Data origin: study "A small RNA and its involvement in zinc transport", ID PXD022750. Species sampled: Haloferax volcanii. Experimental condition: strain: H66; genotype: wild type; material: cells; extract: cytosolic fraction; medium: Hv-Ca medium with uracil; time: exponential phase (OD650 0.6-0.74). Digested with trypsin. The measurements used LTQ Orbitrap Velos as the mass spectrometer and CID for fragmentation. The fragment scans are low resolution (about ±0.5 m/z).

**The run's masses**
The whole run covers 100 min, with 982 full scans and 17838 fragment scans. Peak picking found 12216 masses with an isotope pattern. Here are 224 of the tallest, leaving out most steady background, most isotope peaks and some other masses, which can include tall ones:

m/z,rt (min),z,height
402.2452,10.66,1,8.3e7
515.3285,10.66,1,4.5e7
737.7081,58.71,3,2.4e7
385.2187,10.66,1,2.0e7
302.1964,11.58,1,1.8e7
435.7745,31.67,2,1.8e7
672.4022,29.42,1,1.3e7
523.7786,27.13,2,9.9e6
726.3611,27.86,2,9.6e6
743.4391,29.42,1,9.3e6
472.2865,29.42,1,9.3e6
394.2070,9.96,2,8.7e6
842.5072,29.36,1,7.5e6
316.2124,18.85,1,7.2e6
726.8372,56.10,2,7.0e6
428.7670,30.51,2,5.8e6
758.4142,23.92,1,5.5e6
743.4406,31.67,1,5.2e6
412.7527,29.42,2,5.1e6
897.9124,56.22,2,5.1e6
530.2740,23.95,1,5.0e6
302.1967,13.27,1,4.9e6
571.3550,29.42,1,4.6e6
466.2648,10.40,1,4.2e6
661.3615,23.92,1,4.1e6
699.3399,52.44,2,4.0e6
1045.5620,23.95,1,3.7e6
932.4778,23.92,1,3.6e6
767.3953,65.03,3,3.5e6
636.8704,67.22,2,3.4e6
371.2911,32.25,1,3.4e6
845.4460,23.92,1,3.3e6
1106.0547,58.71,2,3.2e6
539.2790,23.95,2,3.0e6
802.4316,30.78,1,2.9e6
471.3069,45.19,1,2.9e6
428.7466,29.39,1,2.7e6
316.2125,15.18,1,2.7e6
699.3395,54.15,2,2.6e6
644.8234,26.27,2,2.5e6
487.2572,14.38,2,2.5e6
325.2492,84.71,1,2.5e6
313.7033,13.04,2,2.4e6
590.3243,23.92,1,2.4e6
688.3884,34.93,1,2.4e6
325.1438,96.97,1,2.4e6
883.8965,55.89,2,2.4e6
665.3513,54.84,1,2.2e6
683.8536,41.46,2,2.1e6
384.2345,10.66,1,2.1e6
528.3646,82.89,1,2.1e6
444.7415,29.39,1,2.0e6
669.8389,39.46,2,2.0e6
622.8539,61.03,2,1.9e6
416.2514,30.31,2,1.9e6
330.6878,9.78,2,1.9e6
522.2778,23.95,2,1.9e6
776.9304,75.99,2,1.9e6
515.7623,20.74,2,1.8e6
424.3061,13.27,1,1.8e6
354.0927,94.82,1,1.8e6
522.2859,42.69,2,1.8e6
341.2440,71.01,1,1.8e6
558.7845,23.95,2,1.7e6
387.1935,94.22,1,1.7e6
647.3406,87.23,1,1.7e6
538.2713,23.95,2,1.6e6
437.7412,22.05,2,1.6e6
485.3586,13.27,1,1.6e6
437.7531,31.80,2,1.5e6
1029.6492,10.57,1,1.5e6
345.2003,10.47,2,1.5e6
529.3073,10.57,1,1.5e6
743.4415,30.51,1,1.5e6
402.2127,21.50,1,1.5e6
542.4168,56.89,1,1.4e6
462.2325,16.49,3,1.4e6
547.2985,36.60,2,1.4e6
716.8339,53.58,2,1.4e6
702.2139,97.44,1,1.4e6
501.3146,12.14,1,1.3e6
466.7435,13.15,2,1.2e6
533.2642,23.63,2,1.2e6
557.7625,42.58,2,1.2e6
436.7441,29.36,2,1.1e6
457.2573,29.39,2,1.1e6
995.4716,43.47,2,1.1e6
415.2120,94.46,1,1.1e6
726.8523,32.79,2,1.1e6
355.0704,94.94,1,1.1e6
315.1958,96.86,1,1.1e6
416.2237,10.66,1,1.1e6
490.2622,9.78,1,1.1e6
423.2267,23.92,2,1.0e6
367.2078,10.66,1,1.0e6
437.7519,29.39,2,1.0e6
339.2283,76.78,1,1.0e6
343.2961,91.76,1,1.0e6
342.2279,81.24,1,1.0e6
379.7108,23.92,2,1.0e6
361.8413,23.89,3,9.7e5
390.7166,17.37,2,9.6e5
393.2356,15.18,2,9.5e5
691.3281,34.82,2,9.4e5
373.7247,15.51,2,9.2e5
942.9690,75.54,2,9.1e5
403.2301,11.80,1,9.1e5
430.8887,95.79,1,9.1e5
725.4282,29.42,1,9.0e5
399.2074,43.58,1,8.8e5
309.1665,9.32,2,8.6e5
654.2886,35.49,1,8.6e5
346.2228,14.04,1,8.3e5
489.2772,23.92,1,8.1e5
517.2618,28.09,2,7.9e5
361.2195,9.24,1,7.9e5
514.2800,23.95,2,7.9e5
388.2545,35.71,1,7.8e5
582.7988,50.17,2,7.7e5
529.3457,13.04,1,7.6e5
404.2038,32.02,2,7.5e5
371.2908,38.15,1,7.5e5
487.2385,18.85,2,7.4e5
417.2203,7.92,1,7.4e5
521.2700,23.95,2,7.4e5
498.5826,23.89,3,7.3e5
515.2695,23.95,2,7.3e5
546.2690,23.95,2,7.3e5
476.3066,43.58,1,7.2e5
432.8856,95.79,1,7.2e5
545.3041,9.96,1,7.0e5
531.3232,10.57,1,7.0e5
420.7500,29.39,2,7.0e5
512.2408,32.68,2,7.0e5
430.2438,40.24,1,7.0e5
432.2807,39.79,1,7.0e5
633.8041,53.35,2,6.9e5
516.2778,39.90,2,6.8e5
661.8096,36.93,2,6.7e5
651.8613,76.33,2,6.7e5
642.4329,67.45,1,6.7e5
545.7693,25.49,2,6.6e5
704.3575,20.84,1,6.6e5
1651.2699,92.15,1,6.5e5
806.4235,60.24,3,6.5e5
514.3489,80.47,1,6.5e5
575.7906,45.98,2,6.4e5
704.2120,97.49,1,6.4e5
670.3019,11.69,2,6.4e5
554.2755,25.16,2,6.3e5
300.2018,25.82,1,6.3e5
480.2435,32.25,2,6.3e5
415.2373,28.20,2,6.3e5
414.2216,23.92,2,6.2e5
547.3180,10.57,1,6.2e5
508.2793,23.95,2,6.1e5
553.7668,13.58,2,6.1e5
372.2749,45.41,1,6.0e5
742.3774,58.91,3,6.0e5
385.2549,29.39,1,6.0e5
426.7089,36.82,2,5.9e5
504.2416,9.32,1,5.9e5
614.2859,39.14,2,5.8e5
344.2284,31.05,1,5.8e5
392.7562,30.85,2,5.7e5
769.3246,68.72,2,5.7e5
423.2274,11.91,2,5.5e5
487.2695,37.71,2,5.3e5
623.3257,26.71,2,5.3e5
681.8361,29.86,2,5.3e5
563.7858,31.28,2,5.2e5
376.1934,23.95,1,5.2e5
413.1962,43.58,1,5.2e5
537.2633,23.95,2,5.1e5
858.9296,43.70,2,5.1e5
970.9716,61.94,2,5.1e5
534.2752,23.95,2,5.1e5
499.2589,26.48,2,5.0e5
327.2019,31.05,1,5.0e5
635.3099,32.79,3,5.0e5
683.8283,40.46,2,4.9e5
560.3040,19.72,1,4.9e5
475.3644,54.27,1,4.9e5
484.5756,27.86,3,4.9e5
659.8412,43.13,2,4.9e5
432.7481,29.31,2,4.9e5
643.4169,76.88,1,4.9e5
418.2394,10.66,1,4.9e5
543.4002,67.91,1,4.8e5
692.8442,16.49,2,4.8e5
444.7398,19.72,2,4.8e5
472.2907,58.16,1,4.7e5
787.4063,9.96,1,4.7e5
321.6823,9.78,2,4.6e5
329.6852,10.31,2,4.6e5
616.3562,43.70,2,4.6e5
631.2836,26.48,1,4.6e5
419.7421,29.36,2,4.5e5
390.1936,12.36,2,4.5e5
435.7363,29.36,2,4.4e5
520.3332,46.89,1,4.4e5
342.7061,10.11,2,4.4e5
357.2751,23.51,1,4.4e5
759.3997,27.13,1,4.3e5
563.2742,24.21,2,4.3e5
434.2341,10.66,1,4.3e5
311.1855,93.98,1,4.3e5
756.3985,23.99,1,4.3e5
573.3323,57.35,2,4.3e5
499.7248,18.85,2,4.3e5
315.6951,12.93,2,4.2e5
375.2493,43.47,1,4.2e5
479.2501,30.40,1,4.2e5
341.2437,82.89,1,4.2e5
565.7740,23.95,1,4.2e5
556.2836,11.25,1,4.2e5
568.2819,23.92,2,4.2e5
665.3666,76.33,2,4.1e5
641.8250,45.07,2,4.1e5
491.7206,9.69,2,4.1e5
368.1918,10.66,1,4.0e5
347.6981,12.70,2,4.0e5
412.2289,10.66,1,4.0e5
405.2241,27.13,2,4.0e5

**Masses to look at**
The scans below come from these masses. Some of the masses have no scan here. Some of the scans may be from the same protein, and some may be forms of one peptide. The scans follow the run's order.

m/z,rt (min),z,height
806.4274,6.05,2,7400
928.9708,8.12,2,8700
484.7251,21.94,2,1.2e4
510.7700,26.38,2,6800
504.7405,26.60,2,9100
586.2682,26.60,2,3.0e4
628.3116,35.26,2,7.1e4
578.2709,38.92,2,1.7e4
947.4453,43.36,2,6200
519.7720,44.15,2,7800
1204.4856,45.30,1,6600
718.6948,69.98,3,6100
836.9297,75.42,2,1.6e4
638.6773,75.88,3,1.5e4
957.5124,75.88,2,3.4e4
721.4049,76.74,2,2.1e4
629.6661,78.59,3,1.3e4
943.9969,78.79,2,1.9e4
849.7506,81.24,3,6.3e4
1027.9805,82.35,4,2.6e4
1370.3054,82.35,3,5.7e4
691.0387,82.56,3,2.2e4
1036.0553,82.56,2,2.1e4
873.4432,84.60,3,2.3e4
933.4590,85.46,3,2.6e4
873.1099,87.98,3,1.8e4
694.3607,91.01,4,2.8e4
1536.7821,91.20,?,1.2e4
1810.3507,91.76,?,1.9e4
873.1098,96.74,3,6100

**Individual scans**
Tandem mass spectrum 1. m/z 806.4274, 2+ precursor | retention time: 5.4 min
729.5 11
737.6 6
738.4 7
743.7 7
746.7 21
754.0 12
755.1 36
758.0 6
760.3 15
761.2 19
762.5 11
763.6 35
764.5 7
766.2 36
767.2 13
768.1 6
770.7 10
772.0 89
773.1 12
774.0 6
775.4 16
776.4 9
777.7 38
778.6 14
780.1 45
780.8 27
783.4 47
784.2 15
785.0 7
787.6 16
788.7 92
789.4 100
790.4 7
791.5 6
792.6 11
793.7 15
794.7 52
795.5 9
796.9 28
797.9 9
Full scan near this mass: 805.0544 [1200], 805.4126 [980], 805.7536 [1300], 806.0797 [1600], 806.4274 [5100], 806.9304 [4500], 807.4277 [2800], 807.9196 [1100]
Proposed peptide: none found

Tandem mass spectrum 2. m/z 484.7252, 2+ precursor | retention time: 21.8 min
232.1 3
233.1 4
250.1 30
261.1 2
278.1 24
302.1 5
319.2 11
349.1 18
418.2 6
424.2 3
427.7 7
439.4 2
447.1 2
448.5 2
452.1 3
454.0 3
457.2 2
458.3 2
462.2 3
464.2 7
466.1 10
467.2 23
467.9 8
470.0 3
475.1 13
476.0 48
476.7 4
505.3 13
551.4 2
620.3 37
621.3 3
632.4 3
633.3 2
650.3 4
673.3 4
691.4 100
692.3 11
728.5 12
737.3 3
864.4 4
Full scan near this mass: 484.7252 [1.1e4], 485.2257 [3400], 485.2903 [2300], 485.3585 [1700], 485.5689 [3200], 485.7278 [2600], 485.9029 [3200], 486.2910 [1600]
Proposed peptide: NYADSVSGR, probability 99%
Annotation:
691.4,y7
476.0,prec-H2O++
620.3,y6
250.1,a2
278.1,b2
349.1,b3
505.3,y5
692.3,y7 iso1
319.2,y3
427.7,y8++
464.2,b4
418.2,y4
650.3,b6
673.3,y7-H2O
621.3,y6 iso1
232.1,y2
737.3,b7
632.4,b6-H2O
261.1,b2-NH3

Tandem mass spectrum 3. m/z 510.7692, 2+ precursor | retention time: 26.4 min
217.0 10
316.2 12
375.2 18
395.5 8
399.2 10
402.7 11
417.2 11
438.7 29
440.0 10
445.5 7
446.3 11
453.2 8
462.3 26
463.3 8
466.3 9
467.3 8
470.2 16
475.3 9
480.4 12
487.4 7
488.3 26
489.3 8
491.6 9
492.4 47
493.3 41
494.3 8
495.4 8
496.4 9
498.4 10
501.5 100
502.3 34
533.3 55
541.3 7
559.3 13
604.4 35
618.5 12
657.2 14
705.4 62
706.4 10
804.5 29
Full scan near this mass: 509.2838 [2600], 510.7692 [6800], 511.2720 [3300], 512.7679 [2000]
Proposed peptide: TDVTAASSLR, probability 99%
Annotation:
501.5,prec-H2O++
705.4,y7
533.3,y5
604.4,y6
804.5,y8
488.3,b5
462.3,y4
375.2,y3
470.2,b5-H2O
559.3,b6
316.2,b3
417.2,b4
402.7,y8++
399.2,b4-H2O
706.4,y7 iso1
217.0,b2
489.3,b5 iso1
463.3,y4 iso1
541.3,b6-H2O

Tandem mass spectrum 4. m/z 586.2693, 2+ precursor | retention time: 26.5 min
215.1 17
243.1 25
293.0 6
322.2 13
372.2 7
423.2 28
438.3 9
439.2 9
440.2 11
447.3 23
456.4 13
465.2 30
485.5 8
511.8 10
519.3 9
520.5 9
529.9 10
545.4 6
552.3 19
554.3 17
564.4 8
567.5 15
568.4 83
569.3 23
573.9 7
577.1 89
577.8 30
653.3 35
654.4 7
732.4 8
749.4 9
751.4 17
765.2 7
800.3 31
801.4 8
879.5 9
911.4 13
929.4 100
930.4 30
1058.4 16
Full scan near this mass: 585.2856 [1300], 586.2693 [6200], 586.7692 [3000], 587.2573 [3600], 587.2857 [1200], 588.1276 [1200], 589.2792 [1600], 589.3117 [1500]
Proposed peptide: IEEM(ox)TETFR, probability 99%
Annotation:
929.4,y7
577.1,prec-H2O++
653.3,y5
800.3,y6
465.2,y7++
930.4,y7 iso1
423.2,y3
243.1,b2
552.3,y4
215.1,a2
1058.4,y8
911.4,y7-H2O
322.2,y2
456.4,y7-H2O++
529.9,y8++
749.4,b6
519.3,b4
801.4,y6 iso1
372.2,b3
654.4,y5 iso1

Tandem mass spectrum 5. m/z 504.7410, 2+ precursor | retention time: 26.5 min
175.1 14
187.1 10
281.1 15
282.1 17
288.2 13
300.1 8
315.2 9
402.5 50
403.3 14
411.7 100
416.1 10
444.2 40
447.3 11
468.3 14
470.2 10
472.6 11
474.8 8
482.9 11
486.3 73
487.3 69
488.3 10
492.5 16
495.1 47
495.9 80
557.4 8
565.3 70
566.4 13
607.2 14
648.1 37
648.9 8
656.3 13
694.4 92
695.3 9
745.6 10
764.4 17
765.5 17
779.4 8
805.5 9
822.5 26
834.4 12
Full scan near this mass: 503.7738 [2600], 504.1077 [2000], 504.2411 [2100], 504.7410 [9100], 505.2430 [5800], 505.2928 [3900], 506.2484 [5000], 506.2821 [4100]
Proposed peptide: DAQEYNIR, probability 99%
Annotation:
411.7,y6++
694.4,y5
495.9,prec-H2O++
565.3,y4
402.5,y3
444.2,b4
822.5,y6
607.2,b5
175.1,y1
403.3,y3 iso1
566.4,y4 iso1
288.2,y2
834.4,b7
447.3,y7++
187.1,b2
315.2,b3
695.3,y5 iso1

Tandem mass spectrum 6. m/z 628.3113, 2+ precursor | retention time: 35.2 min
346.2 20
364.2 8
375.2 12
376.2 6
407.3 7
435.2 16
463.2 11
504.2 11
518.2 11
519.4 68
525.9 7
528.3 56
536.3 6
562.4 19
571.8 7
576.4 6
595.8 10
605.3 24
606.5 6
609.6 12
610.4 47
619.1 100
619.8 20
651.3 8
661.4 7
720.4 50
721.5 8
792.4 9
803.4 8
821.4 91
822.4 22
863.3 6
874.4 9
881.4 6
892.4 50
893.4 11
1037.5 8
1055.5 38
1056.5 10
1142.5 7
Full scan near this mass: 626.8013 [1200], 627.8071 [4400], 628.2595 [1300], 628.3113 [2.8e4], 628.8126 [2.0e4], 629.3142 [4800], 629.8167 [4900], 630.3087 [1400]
Proposed peptide: LSYATDTESLR, probability 99%
Annotation:
619.1,prec-H2O++
821.4,y7
519.4,y9-H2O++
528.3,y9++
892.4,y8
720.4,y6
1055.5,y9
605.3,y5
822.4,y7 iso1
346.2,b3-H2O
435.2,b4
375.2,y3
893.4,y8 iso1
504.2,y4
518.2,b5-H2O
1056.5,y9 iso1
874.4,y8-H2O
364.2,b3
803.4,y7-H2O
721.5,y6 iso1
1037.5,y9-H2O
651.3,b6
571.8,y10++
407.3,a4
1142.5,y10
606.5,y5 iso1
881.4,b8
536.3,b5
863.3,b8-H2O

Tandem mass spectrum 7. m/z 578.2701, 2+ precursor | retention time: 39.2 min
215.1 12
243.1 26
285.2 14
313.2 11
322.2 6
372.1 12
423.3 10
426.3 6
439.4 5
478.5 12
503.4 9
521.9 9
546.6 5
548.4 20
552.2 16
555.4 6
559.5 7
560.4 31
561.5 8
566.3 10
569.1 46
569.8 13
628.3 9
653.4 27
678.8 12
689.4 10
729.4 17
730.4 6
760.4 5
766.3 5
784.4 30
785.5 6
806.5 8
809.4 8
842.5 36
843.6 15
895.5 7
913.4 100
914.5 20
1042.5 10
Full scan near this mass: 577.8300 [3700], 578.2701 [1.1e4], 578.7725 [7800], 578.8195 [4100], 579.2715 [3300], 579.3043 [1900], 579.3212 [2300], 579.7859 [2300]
Against scan 4, this peptide measures about 16.00 Da lighter. Recurring here: that scan's b2, b3, y2, y3, y4 and y5. Moved by the same mass, divided by the ion's charge: scan 4's b4 to 503.4, y6 to 784.4, y7 to 913.4, y8 to 1042.5, y8++ to 521.9.
Proposed peptide: IEEMTETFR, probability 99%
Annotation:
913.4,y7
569.1,prec-H2O++
784.4,y6
653.4,y5
243.1,b2
914.5,y7 iso1
552.2,y4
372.1,b3
215.1,a2
423.3,y3
1042.5,y8
503.4,b4
521.9,y8++
895.5,y7-H2O
785.5,y6 iso1
322.2,y2
766.3,y6-H2O

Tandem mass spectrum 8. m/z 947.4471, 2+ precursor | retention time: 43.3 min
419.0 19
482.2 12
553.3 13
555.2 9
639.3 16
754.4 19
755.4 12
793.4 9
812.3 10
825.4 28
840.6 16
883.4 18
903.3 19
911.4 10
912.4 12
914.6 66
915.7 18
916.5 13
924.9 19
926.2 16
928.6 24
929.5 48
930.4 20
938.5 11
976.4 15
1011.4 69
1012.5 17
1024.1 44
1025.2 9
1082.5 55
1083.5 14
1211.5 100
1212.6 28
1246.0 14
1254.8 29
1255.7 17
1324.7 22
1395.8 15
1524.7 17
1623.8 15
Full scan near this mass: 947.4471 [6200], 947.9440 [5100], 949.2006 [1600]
Proposed peptide: QAAVEAIEAGEADGYTGNK, probability 99%
Annotation:
1211.5,y12
1011.4,y10
1082.5,y11
825.4,y8
1212.6,y12 iso1
1324.7,y13
419.0,y4
754.4,y7
883.4,b9
1012.5,y10 iso1
1524.7,y15
639.3,y6
1623.8,y16
1395.8,y14
1083.5,y11 iso1
553.3,b6-NH3
755.4,y7 iso1
482.2,b5-NH3
938.5,prec-H2O++
812.3,b8 or y16++

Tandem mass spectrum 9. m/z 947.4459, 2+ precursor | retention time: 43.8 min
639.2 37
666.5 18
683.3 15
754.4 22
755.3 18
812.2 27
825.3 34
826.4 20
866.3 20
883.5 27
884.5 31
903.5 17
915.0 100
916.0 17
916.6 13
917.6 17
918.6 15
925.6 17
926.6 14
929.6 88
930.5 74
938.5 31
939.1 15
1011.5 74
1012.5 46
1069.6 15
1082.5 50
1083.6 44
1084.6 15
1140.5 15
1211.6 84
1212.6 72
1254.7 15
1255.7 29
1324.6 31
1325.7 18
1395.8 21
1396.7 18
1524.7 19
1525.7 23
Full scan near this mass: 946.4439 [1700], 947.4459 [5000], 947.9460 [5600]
The same precursor as scan 8 and at about the same time. The peaks in common include that scan's y7, y8, y10, y11, y12, y13, y14 and y15.
Proposed peptide: QAAVEAIEAGEADGYTGNK, probability 99%
Annotation:
1211.6,y12
1011.5,y10
1212.6,y12 iso1
1082.5,y11
1012.5,y10 iso1
639.2,y6
825.3,y8
1324.6,y13
938.5,prec-H2O++
1255.7,b13
883.5,b9
1525.7,y15 iso1
754.4,y7
1395.8,y14
866.3,b9-NH3
826.4,y8 iso1
1524.7,y15
666.5,b7-NH3
1325.7,y13 iso1
1396.7,y14 iso1
1069.6,b11
1140.5,b12
683.3,b7

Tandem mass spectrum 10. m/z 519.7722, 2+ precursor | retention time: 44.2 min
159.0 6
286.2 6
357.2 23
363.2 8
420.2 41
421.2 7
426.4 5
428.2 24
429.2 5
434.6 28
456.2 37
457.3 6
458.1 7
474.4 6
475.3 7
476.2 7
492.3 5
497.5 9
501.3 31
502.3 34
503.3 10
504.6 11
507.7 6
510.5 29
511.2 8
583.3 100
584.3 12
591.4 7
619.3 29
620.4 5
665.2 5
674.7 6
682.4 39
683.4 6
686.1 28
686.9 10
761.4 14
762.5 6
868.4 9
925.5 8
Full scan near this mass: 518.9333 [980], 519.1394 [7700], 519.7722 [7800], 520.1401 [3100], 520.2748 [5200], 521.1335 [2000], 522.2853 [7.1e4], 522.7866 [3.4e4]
Proposed peptide: LGWVYGSTR, probability 99%
Annotation:
583.3,y5
420.2,y4
682.4,y6
456.2,b4
619.3,b5
434.6,y7++
357.2,b3
584.3,y5 iso1
868.4,y7
925.5,y8
363.2,y3
591.4,a5
421.2,y4 iso1
457.3,b4 iso1
683.4,y6 iso1
159.0,immonium W
620.4,b5 iso1

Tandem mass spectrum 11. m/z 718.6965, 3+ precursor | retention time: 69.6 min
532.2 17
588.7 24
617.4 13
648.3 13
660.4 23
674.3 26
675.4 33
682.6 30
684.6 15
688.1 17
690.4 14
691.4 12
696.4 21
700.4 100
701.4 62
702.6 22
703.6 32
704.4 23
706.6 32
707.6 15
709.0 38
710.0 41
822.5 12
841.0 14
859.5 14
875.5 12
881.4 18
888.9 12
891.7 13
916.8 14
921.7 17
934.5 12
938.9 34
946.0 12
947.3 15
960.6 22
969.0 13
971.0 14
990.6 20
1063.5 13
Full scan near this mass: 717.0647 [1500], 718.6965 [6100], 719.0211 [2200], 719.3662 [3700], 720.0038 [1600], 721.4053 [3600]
Proposed peptide: M(ox)LVDSM(ox)GDVTITNDGVTILK, probability 90%
Annotation:
960.6,y9
881.4,b8
859.5,y8
648.3,b12++
891.7,b17++

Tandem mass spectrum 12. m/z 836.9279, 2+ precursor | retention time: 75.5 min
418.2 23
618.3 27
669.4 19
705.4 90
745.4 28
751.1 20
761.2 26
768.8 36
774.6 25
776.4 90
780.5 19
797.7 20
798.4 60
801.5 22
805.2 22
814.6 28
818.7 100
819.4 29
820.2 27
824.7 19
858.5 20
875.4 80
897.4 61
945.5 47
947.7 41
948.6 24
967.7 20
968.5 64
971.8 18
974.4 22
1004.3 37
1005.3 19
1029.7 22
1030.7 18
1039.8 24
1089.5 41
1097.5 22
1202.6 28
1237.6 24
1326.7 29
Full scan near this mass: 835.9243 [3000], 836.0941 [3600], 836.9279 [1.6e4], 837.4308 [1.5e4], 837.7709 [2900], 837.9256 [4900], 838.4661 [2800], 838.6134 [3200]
Proposed peptide: GVQDALDVVASTVADGR, probability 99%
Annotation:
776.4,y8
705.4,y7
875.4,y9
968.5,b10
897.4,b9
798.4,b8
1089.5,y11
1326.7,b14
1202.6,y12
618.3,y6
1237.6,b13-H2O
418.2,y4
858.5,y9-NH3

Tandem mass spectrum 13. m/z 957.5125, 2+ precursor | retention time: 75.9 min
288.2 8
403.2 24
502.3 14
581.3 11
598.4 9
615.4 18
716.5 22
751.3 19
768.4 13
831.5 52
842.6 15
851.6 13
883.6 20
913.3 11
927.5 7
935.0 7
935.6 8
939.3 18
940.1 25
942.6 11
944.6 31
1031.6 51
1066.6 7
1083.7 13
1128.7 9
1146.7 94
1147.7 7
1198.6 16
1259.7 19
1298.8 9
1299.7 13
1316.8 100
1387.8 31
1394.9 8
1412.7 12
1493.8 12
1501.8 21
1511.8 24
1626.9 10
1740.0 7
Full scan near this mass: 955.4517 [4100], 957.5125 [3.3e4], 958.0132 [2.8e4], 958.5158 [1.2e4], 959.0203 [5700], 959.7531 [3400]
Proposed peptide: VLAENAGLDSIDTLVDLR, probability 99%
Annotation:
1316.8,y12
1146.7,y10
831.5,y7
1031.6,y9
1387.8,y13
944.6,y8
1511.8,b15
403.2,y3
716.5,y6
1501.8,y14
883.6,b9
1259.7,y11
615.4,y5
1198.6,b12
842.6,y16-H2O++
502.3,y4
851.6,y16++
768.4,b8
1299.7,b13
1083.7,b11
1493.8,b15-H2O
1412.7,b14
581.3,b6-NH3
1626.9,b16
598.4,b6 or y5-NH3
1128.7,y10-H2O
1298.8,y12-H2O
288.2,y2
1147.7,y10 iso1
1066.6,b11-NH3
927.5,y8-NH3
1740.0,b17

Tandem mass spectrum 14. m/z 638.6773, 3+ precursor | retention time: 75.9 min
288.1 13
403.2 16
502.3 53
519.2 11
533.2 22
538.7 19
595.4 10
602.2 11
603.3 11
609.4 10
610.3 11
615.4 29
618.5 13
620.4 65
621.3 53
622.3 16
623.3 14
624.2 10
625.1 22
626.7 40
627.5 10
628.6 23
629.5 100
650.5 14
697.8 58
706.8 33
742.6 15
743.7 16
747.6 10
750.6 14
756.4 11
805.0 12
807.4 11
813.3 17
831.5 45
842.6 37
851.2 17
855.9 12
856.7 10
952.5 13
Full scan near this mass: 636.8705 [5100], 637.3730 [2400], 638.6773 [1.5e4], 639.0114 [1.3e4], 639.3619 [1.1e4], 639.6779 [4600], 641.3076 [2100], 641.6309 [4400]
Same neutral mass as scan 13, in a different charge state and at about the same time. Recurring here: that scan's y2, y3, y4, y5 and y7.
Proposed peptide: VLAENAGLDSIDTLVDLR, probability 90%
Annotation:
697.8,b14-H2O++
502.3,y4
831.5,y7
842.6,y16-H2O++
706.8,b14++
615.4,y5
533.2,b11-H2O++
403.2,y3
742.6,y14-H2O++
650.5,b13++
288.1,y2
952.5,b10-H2O
805.0,b16-H2O++
756.4,b15++
747.6,b15-H2O++

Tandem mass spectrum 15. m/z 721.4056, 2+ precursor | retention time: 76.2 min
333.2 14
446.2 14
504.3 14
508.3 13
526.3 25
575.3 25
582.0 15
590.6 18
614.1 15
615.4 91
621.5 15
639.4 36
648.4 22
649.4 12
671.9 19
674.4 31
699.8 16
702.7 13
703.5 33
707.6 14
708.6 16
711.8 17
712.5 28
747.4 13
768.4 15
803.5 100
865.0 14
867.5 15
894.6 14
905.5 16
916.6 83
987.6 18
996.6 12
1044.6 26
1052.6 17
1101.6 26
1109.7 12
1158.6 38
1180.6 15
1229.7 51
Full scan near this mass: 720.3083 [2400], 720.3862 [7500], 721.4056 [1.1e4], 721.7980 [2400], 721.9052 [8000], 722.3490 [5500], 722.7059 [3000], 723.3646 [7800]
Proposed peptide: VLAGGGAIEVELASR, probability 99%
Annotation:
803.5,y7
615.4,y13++
916.6,y8
1229.7,y13
1158.6,y12
639.4,b8
674.4,y6
712.5,prec-H2O++
1101.6,y11
1044.6,y10
526.3,b7
575.3,y5
671.9,y14++
987.6,y9
768.4,b9
1180.6,b13
867.5,b10
446.2,y4
333.2,y3
508.3,b7-H2O
1109.7,b12
996.6,b11

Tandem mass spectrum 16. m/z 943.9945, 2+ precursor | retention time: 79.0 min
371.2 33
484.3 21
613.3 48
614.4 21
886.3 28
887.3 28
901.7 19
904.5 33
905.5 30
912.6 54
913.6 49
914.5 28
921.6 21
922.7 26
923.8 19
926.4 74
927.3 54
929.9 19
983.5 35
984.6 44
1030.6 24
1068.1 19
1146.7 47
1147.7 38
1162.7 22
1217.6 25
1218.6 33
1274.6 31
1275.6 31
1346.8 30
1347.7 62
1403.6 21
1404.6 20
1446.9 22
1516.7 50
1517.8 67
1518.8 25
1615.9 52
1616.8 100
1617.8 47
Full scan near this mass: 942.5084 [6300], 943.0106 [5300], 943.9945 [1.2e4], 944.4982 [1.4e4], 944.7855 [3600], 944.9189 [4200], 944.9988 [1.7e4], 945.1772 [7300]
Proposed peptide: EQLAVEAYADALELVPR, probability 99%
Annotation:
912.6,y8
1615.9,b15
1516.7,y14
613.3,y5
1146.7,y10
1147.7,y10 iso1
983.5,y9
371.2,b3 or y3
904.5,b8
1274.6,b12
1275.6,b12 iso1
1346.8,y12
887.3,b8-NH3
886.3,b8-H2O
1217.6,y11
614.4,y5 iso1
1403.6,b13
484.3,y4
1404.6,b13 iso1

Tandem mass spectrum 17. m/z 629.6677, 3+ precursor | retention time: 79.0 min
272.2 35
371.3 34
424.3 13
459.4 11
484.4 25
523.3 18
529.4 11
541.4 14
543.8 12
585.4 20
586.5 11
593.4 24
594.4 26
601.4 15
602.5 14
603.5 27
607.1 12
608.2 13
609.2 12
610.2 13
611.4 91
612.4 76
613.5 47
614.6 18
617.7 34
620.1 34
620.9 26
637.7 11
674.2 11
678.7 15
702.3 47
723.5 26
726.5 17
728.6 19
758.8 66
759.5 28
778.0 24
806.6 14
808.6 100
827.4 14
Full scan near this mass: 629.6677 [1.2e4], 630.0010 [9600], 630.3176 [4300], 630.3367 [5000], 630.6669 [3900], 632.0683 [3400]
Proposed peptide: EQLAVEAYADALELVPR, probability 99%
Annotation:
808.6,b15++
758.8,y14++ or b14++
702.3,b13++
272.2,y2
371.3,y3 or b3
723.5,y13++
484.4,y4
726.5,y6
541.4,b5
424.3,b4-H2O
674.2,y12++

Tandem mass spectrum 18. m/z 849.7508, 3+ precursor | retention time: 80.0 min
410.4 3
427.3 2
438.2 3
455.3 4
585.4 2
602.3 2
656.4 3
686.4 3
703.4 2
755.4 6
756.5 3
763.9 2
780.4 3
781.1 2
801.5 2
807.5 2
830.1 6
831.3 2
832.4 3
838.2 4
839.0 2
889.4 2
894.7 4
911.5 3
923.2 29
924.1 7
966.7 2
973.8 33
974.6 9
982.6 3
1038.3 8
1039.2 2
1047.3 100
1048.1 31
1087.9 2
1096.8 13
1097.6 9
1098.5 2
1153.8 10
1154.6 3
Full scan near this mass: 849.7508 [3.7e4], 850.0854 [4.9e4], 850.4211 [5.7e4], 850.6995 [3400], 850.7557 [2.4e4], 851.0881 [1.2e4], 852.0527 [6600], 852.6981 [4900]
Proposed peptide: AGLNVFTGEVEDAFDAGVVETAHAK, probability 99%
Annotation:
1047.3,y20++
973.8,y19++
923.2,y18++
1096.8,y21++
1153.8,y22++
1097.6,y11
1038.3,y20-H2O++
755.4,y7
830.1,y16++
455.3,b5
894.7,y17++
911.5,y9
982.6,y10
780.4,y15++
756.5,y7 iso1
656.4,y6
686.4,b7-NH3
438.2,b5-NH3
703.4,b7
602.3,b6
889.4,b9
1098.5,y11 iso1

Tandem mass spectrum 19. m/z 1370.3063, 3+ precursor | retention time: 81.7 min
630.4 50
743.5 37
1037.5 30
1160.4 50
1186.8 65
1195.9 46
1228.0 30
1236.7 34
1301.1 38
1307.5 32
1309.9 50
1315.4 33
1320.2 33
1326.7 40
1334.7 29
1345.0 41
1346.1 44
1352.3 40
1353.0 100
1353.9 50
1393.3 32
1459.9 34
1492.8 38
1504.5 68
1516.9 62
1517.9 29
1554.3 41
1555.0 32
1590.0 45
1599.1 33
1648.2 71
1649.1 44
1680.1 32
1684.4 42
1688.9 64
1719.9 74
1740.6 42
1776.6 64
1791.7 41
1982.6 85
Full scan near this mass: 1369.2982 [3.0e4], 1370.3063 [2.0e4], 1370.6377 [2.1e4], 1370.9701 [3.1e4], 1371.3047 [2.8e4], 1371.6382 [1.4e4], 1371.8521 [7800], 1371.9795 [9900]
Proposed peptide: EM(ox)DIDNPTAEM(ox)IVEVAETQEDEAGDGTTTAVAIAGELLK, probability 90%
Annotation:
1719.9,b15
1648.2,b31++
1186.8,y12
1516.9,y16
1160.4,y23++
1309.9,y26++
630.4,y6
1195.9,y24++
1740.6,b33++
1554.3,y30++ or b29-H2O++
1345.0,y14
743.5,y7
1459.9,y15
1599.1,b30++
1517.9,y16 iso1

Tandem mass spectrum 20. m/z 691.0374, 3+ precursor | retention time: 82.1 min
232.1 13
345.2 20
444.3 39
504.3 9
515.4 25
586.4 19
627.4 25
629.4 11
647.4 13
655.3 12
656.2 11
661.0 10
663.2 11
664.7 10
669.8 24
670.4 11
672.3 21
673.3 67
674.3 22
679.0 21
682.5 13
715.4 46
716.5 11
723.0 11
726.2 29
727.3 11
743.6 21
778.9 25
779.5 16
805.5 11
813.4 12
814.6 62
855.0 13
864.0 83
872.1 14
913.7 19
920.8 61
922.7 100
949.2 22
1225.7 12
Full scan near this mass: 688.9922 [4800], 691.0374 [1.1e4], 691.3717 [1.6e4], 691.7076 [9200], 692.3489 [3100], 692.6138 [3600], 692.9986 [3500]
Proposed peptide: NITGAAVVSDLDSIEAAVLGR, probability 99%
Annotation:
922.7,y19++
864.0,b18++
673.3,y13++
814.6,b17++
920.8,b19++
715.4,y7
444.3,y4
778.9,b16++
627.4,b7
515.4,y5
949.2,b20++
679.0,b14++
743.6,b15++
345.2,y3
586.4,y6
913.7,y19-H2O++
872.1,y18++
232.1,y2
855.0,b18-H2O++
813.4,b9
723.0,y14++
805.5,b17-H2O++
716.5,y7 iso1

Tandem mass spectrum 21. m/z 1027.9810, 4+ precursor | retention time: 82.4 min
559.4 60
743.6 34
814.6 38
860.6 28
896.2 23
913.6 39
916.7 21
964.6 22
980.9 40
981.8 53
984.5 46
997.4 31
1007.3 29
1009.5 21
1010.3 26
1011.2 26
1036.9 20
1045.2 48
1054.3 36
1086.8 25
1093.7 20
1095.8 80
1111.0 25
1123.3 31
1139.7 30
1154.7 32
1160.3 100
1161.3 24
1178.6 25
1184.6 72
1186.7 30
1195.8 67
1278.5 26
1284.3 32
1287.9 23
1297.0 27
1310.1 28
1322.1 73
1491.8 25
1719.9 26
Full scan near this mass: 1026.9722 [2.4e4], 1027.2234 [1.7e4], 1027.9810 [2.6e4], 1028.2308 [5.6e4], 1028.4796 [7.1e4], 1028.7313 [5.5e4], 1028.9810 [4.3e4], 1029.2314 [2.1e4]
Same neutral mass as scan 19, in a different charge state. Recurring here: scan 19's b15, y7, y12, y23++, y24++ and y26++.
Proposed peptide: EM(ox)DIDNPTAEM(ox)IVEVAETQEDEAGDGTTTAVAIAGELLK, probability 90%
Annotation:
1160.3,y23++
1095.8,y22++
1195.8,y24++
559.4,y5
1045.2,y21++
984.5,y10
980.9,y20++
913.6,y9
814.6,y8
743.6,y7
1139.7,b20++
1186.7,y12
860.6,b15++
1310.1,y26++
1297.0,b23++
1719.9,b15
1086.8,y22-H2O++
1491.8,b13
896.2,b16++
1287.9,y13
916.7,y19++

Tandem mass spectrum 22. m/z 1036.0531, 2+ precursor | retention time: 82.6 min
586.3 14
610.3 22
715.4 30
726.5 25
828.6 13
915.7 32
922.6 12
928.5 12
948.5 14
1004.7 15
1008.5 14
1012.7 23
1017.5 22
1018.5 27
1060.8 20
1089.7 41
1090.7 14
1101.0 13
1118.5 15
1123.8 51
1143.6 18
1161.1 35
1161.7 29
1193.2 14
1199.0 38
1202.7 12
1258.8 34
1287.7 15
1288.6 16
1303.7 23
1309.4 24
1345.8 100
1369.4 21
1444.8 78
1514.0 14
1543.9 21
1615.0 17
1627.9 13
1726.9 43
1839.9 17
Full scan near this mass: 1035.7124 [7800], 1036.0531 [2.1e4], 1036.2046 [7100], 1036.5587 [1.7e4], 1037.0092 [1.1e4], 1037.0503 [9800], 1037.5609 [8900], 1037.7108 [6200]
Same neutral mass as scan 20, at another charge. The peaks in common include that scan's y6, y7 and y19++.
Proposed peptide: NITGAAVVSDLDSIEAAVLGR, probability 99%
Annotation:
1345.8,y13
1444.8,y14
1726.9,b18
1258.8,y12
915.7,y9
715.4,y7
726.5,b8
1012.7,y10-H2O
610.3,b7-NH3
1543.9,y15
1143.6,y11
1615.0,y16
1839.9,b19
586.3,y6
828.6,y8
1627.9,b17
928.5,b10
922.6,y19++

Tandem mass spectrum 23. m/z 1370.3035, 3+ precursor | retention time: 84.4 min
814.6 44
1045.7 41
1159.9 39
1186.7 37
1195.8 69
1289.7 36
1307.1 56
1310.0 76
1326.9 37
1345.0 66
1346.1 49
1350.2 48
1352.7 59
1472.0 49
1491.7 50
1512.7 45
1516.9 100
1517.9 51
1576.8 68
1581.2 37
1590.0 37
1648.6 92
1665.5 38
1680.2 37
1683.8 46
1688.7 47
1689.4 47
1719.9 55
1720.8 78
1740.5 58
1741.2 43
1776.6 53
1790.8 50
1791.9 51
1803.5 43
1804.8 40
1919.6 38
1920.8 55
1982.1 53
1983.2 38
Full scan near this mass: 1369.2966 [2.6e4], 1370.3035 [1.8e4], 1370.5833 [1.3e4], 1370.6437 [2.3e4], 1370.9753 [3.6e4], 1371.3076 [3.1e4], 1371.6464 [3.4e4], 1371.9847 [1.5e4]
Same neutral mass as scan 21, in a different charge state, but 2 min later. The peaks in common include that scan's b13, b15, y8, y12, y24++ and y26++.
Proposed peptide: EM(ox)DIDNPTAEM(ox)IVEVAETQEDEAGDGTTTAVAIAGELLK, probability 60% / something unlisted, probability 40%
Annotation:
1516.9,y16
1648.6,b31++
1310.0,y26++
1195.8,y24++
1345.0,y14
1740.5,b33++
1719.9,b15
1982.1,b38++
1517.9,y16 iso1
1791.9,b16 iso1
1491.7,b13
1790.8,b16
1346.1,y14 iso1
1688.7,y33++
1683.8,b32++
1512.7,b28++
814.6,y8
1186.7,y12

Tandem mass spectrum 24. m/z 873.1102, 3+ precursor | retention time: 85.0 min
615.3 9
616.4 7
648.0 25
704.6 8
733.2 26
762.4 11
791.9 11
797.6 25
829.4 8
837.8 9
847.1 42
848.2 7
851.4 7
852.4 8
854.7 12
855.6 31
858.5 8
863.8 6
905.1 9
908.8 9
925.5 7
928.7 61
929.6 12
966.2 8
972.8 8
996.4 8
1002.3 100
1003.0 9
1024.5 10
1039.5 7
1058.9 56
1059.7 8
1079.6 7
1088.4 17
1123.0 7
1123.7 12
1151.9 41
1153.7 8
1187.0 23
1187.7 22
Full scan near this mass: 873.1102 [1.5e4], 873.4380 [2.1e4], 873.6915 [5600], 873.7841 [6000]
Proposed peptide: DEAGELFYVEGIGDDVHGVTLLLR, probability 99%
Annotation:
1002.3,y18++ or b19++
928.7,y17++
1058.9,y19++
847.1,y16++
1151.9,y21++
855.6,b16++
733.2,y14++
648.0,y12++
797.6,y15++
1187.0,y22++
791.9,y22+++
762.4,b7
1024.5,b9
615.3,b6
1153.7,b10
704.6,y13++
925.5,b8
1123.0,y20++

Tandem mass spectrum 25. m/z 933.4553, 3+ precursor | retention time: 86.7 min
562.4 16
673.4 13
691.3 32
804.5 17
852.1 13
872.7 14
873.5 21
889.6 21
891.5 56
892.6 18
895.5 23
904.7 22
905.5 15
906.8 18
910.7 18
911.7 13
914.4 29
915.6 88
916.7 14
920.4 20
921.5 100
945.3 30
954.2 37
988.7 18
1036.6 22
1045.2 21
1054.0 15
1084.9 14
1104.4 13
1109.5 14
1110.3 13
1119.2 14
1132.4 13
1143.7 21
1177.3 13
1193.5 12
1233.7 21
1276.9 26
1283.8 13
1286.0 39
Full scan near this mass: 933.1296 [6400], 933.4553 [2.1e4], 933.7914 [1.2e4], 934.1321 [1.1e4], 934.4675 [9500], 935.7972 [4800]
Proposed peptide: QVTVEANDGSHVVDLENVSIETQTGR via the M+1 peak, probability 40% / QVTVEAN(deam)DGSHVVDLENVSIETQTGR, probability 25% / Q(deam)VTVEANDGSHVVDLENVSIETQTGR, probability 15% / something unlisted, probability 20%
Annotation (best match):
891.5,y8
1286.0,y24++
954.2,b18++
691.3,y6
945.3,b18-H2O++
914.4,b9
895.5,b17-H2O++
904.7,b17++
1045.2,b20-H2O++
1233.7,y11
873.5,y8-H2O
988.7,b19-H2O++
892.6,y8 iso1
804.5,y7
562.4,y5
1054.0,b20++
1283.8,b24++
673.4,y6-H2O

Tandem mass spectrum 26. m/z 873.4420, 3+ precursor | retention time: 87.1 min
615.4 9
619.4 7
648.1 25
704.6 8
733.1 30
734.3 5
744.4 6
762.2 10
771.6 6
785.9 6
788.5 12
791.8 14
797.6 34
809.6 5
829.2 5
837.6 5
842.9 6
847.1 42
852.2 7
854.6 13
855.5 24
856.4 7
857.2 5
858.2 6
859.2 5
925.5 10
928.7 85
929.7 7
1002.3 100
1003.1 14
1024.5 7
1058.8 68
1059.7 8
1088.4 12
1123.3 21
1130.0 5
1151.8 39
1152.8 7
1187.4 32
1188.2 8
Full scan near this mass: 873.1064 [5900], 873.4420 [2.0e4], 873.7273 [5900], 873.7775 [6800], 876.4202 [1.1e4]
Proposed peptide: DEAGELFYVEGIGDDVHGVTLLLR via the M+1 peak, probability 90%
Annotation:
1002.3,y18++ or b19++
928.7,y17++
1058.8,y19++
847.1,y16++
1151.8,y21++
797.6,y15++
1187.4,y22++
733.1,y14++
648.1,y12++
855.5,b16++
1123.3,y20++
791.8,y22+++
788.5,y15-H2O++
762.2,b7
925.5,b8
615.4,y5 or b6
704.6,y13++
1024.5,b9
744.4,b7-H2O
771.6,y7

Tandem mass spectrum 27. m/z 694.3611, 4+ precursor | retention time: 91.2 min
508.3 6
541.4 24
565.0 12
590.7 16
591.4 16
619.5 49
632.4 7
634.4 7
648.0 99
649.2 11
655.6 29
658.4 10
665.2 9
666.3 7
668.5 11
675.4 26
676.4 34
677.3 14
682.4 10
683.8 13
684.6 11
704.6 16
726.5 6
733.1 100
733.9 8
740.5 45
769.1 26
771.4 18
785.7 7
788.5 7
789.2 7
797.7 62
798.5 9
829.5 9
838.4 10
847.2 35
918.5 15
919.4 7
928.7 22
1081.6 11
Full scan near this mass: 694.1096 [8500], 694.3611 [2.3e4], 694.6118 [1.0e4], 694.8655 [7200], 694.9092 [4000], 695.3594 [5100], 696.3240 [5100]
Proposed peptide: RDEAGELFYVEGIGDDVHGVTLLLR via the M+1 peak, probability 90%
Annotation:
733.1,y14++
648.0,y12++
797.7,y15++
619.5,y17+++ or y11++
740.5,b13++
847.2,y16++
655.6,b11++
769.1,b14++
541.4,b9++
928.7,y17++
771.4,b7 or y7
704.6,y13++
918.5,b8
683.8,b12++
668.5,b18+++ or y18+++
1081.6,b9
658.4,b6
919.4,b8 iso1
788.5,y15-H2O++

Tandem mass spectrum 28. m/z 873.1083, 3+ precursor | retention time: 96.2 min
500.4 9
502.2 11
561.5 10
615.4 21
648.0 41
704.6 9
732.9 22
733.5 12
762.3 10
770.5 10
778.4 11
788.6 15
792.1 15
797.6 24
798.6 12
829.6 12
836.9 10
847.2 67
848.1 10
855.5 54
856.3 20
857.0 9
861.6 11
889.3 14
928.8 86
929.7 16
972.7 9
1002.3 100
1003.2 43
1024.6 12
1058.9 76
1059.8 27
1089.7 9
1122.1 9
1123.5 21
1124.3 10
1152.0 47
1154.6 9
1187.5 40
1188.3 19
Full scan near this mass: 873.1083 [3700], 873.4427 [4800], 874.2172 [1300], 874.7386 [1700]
Same precursor as scan 24, but 11 min later. Shared peaks include that scan's y15++, y16++, y17++, y19++, y20++, y21++, y22++ and y22+++.
Proposed peptide: DEAGELFYVEGIGDDVHGVTLLLR, probability 99%
Annotation:
1002.3,y18++ or b19++
928.8,y17++
1058.9,y19++
847.2,y16++
855.5,b16++
1152.0,y21++
648.0,y12++
1187.5,y22++
797.6,y15++
732.9,y14++
1123.5,y20++
615.4,y5 or b6
792.1,y22+++
1024.6,b9
502.2,b5
762.3,b7
704.6,y13++

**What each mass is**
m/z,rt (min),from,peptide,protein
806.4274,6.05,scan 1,unassigned,-
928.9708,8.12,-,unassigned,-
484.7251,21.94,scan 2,NYADSVSGR,cct2
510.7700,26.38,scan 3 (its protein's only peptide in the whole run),TDVTAASSLR,MFS transporter (A0A8T5CX35) (rests on one peptide)
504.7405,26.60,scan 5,DAQEYNIR,cct2
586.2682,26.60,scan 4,IEEM(ox)TETFR,Aminotransferase (A0A6C0UVU3)
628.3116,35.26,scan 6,LSYATDTESLR,Aminotransferase (A0A6C0UVU3)
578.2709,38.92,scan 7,IEEMTETFR,Aminotransferase (A0A6C0UVU3)
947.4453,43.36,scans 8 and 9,QAAVEAIEAGEADGYTGNK,Aminotransferase (A0A6C0UVU3)
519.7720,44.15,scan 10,LGWVYGSTR,Aminotransferase (A0A6C0UVU3)
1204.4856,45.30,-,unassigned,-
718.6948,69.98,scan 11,M(ox)LVDSM(ox)GDVTITNDGVTILK,cct2
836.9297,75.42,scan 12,GVQDALDVVASTVADGR,cct2
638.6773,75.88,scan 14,VLAENAGLDSIDTLVDLR,cct2
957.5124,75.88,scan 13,VLAENAGLDSIDTLVDLR,cct2
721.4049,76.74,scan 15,VLAGGGAIEVELASR,cct2
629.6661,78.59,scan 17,EQLAVEAYADALELVPR,cct2
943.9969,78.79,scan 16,EQLAVEAYADALELVPR,cct2
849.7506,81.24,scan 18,AGLNVFTGEVEDAFDAGVVETAHAK,cct2
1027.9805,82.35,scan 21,EM(ox)DIDNPTAEM(ox)IVEVAETQEDEAGDGTTTAVAIAGELLK,cct2
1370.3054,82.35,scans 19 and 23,EM(ox)DIDNPTAEM(ox)IVEVAETQEDEAGDGTTTAVAIAGELLK,cct2
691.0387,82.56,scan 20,NITGAAVVSDLDSIEAAVLGR,cct2
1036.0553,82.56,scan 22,NITGAAVVSDLDSIEAAVLGR,cct2
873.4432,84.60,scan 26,DEAGELFYVEGIGDDVHGVTLLLR via the M+1 peak,cct2
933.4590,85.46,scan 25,QVTVEANDGSHVVDLENVSIETQTGR via the M+1 peak (only a guess),"cct2, if the peptide is right"
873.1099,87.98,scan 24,DEAGELFYVEGIGDDVHGVTLLLR,cct2
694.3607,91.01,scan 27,RDEAGELFYVEGIGDDVHGVTLLLR via the M+1 peak,cct2
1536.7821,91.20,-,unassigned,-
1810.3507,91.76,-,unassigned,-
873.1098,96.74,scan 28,DEAGELFYVEGIGDDVHGVTLLLR,cct2

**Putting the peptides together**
- Scans 2, 5, 11, 12, 13, 14, 15, 16, 17, 18, 19, 20, 21, 22, 24, 26, 27 and 28: 12 peptides of Thermosome subunit 2 (cct2, O30560). These scans cover residues 25-32, 53-111, 329-349, 354-378, 391-422, 425-468 and 478-502 of its 557 residues. Scans 23 and 25 may belong here too.
- Scans 4, 6, 7, 8, 9 and 10: 4 peptides of Aminotransferase (FQA18_02175, A0A6C0UVU3). These scans cover residues 45-63, 237-245, 280-288 and 349-359 of its 373 residues.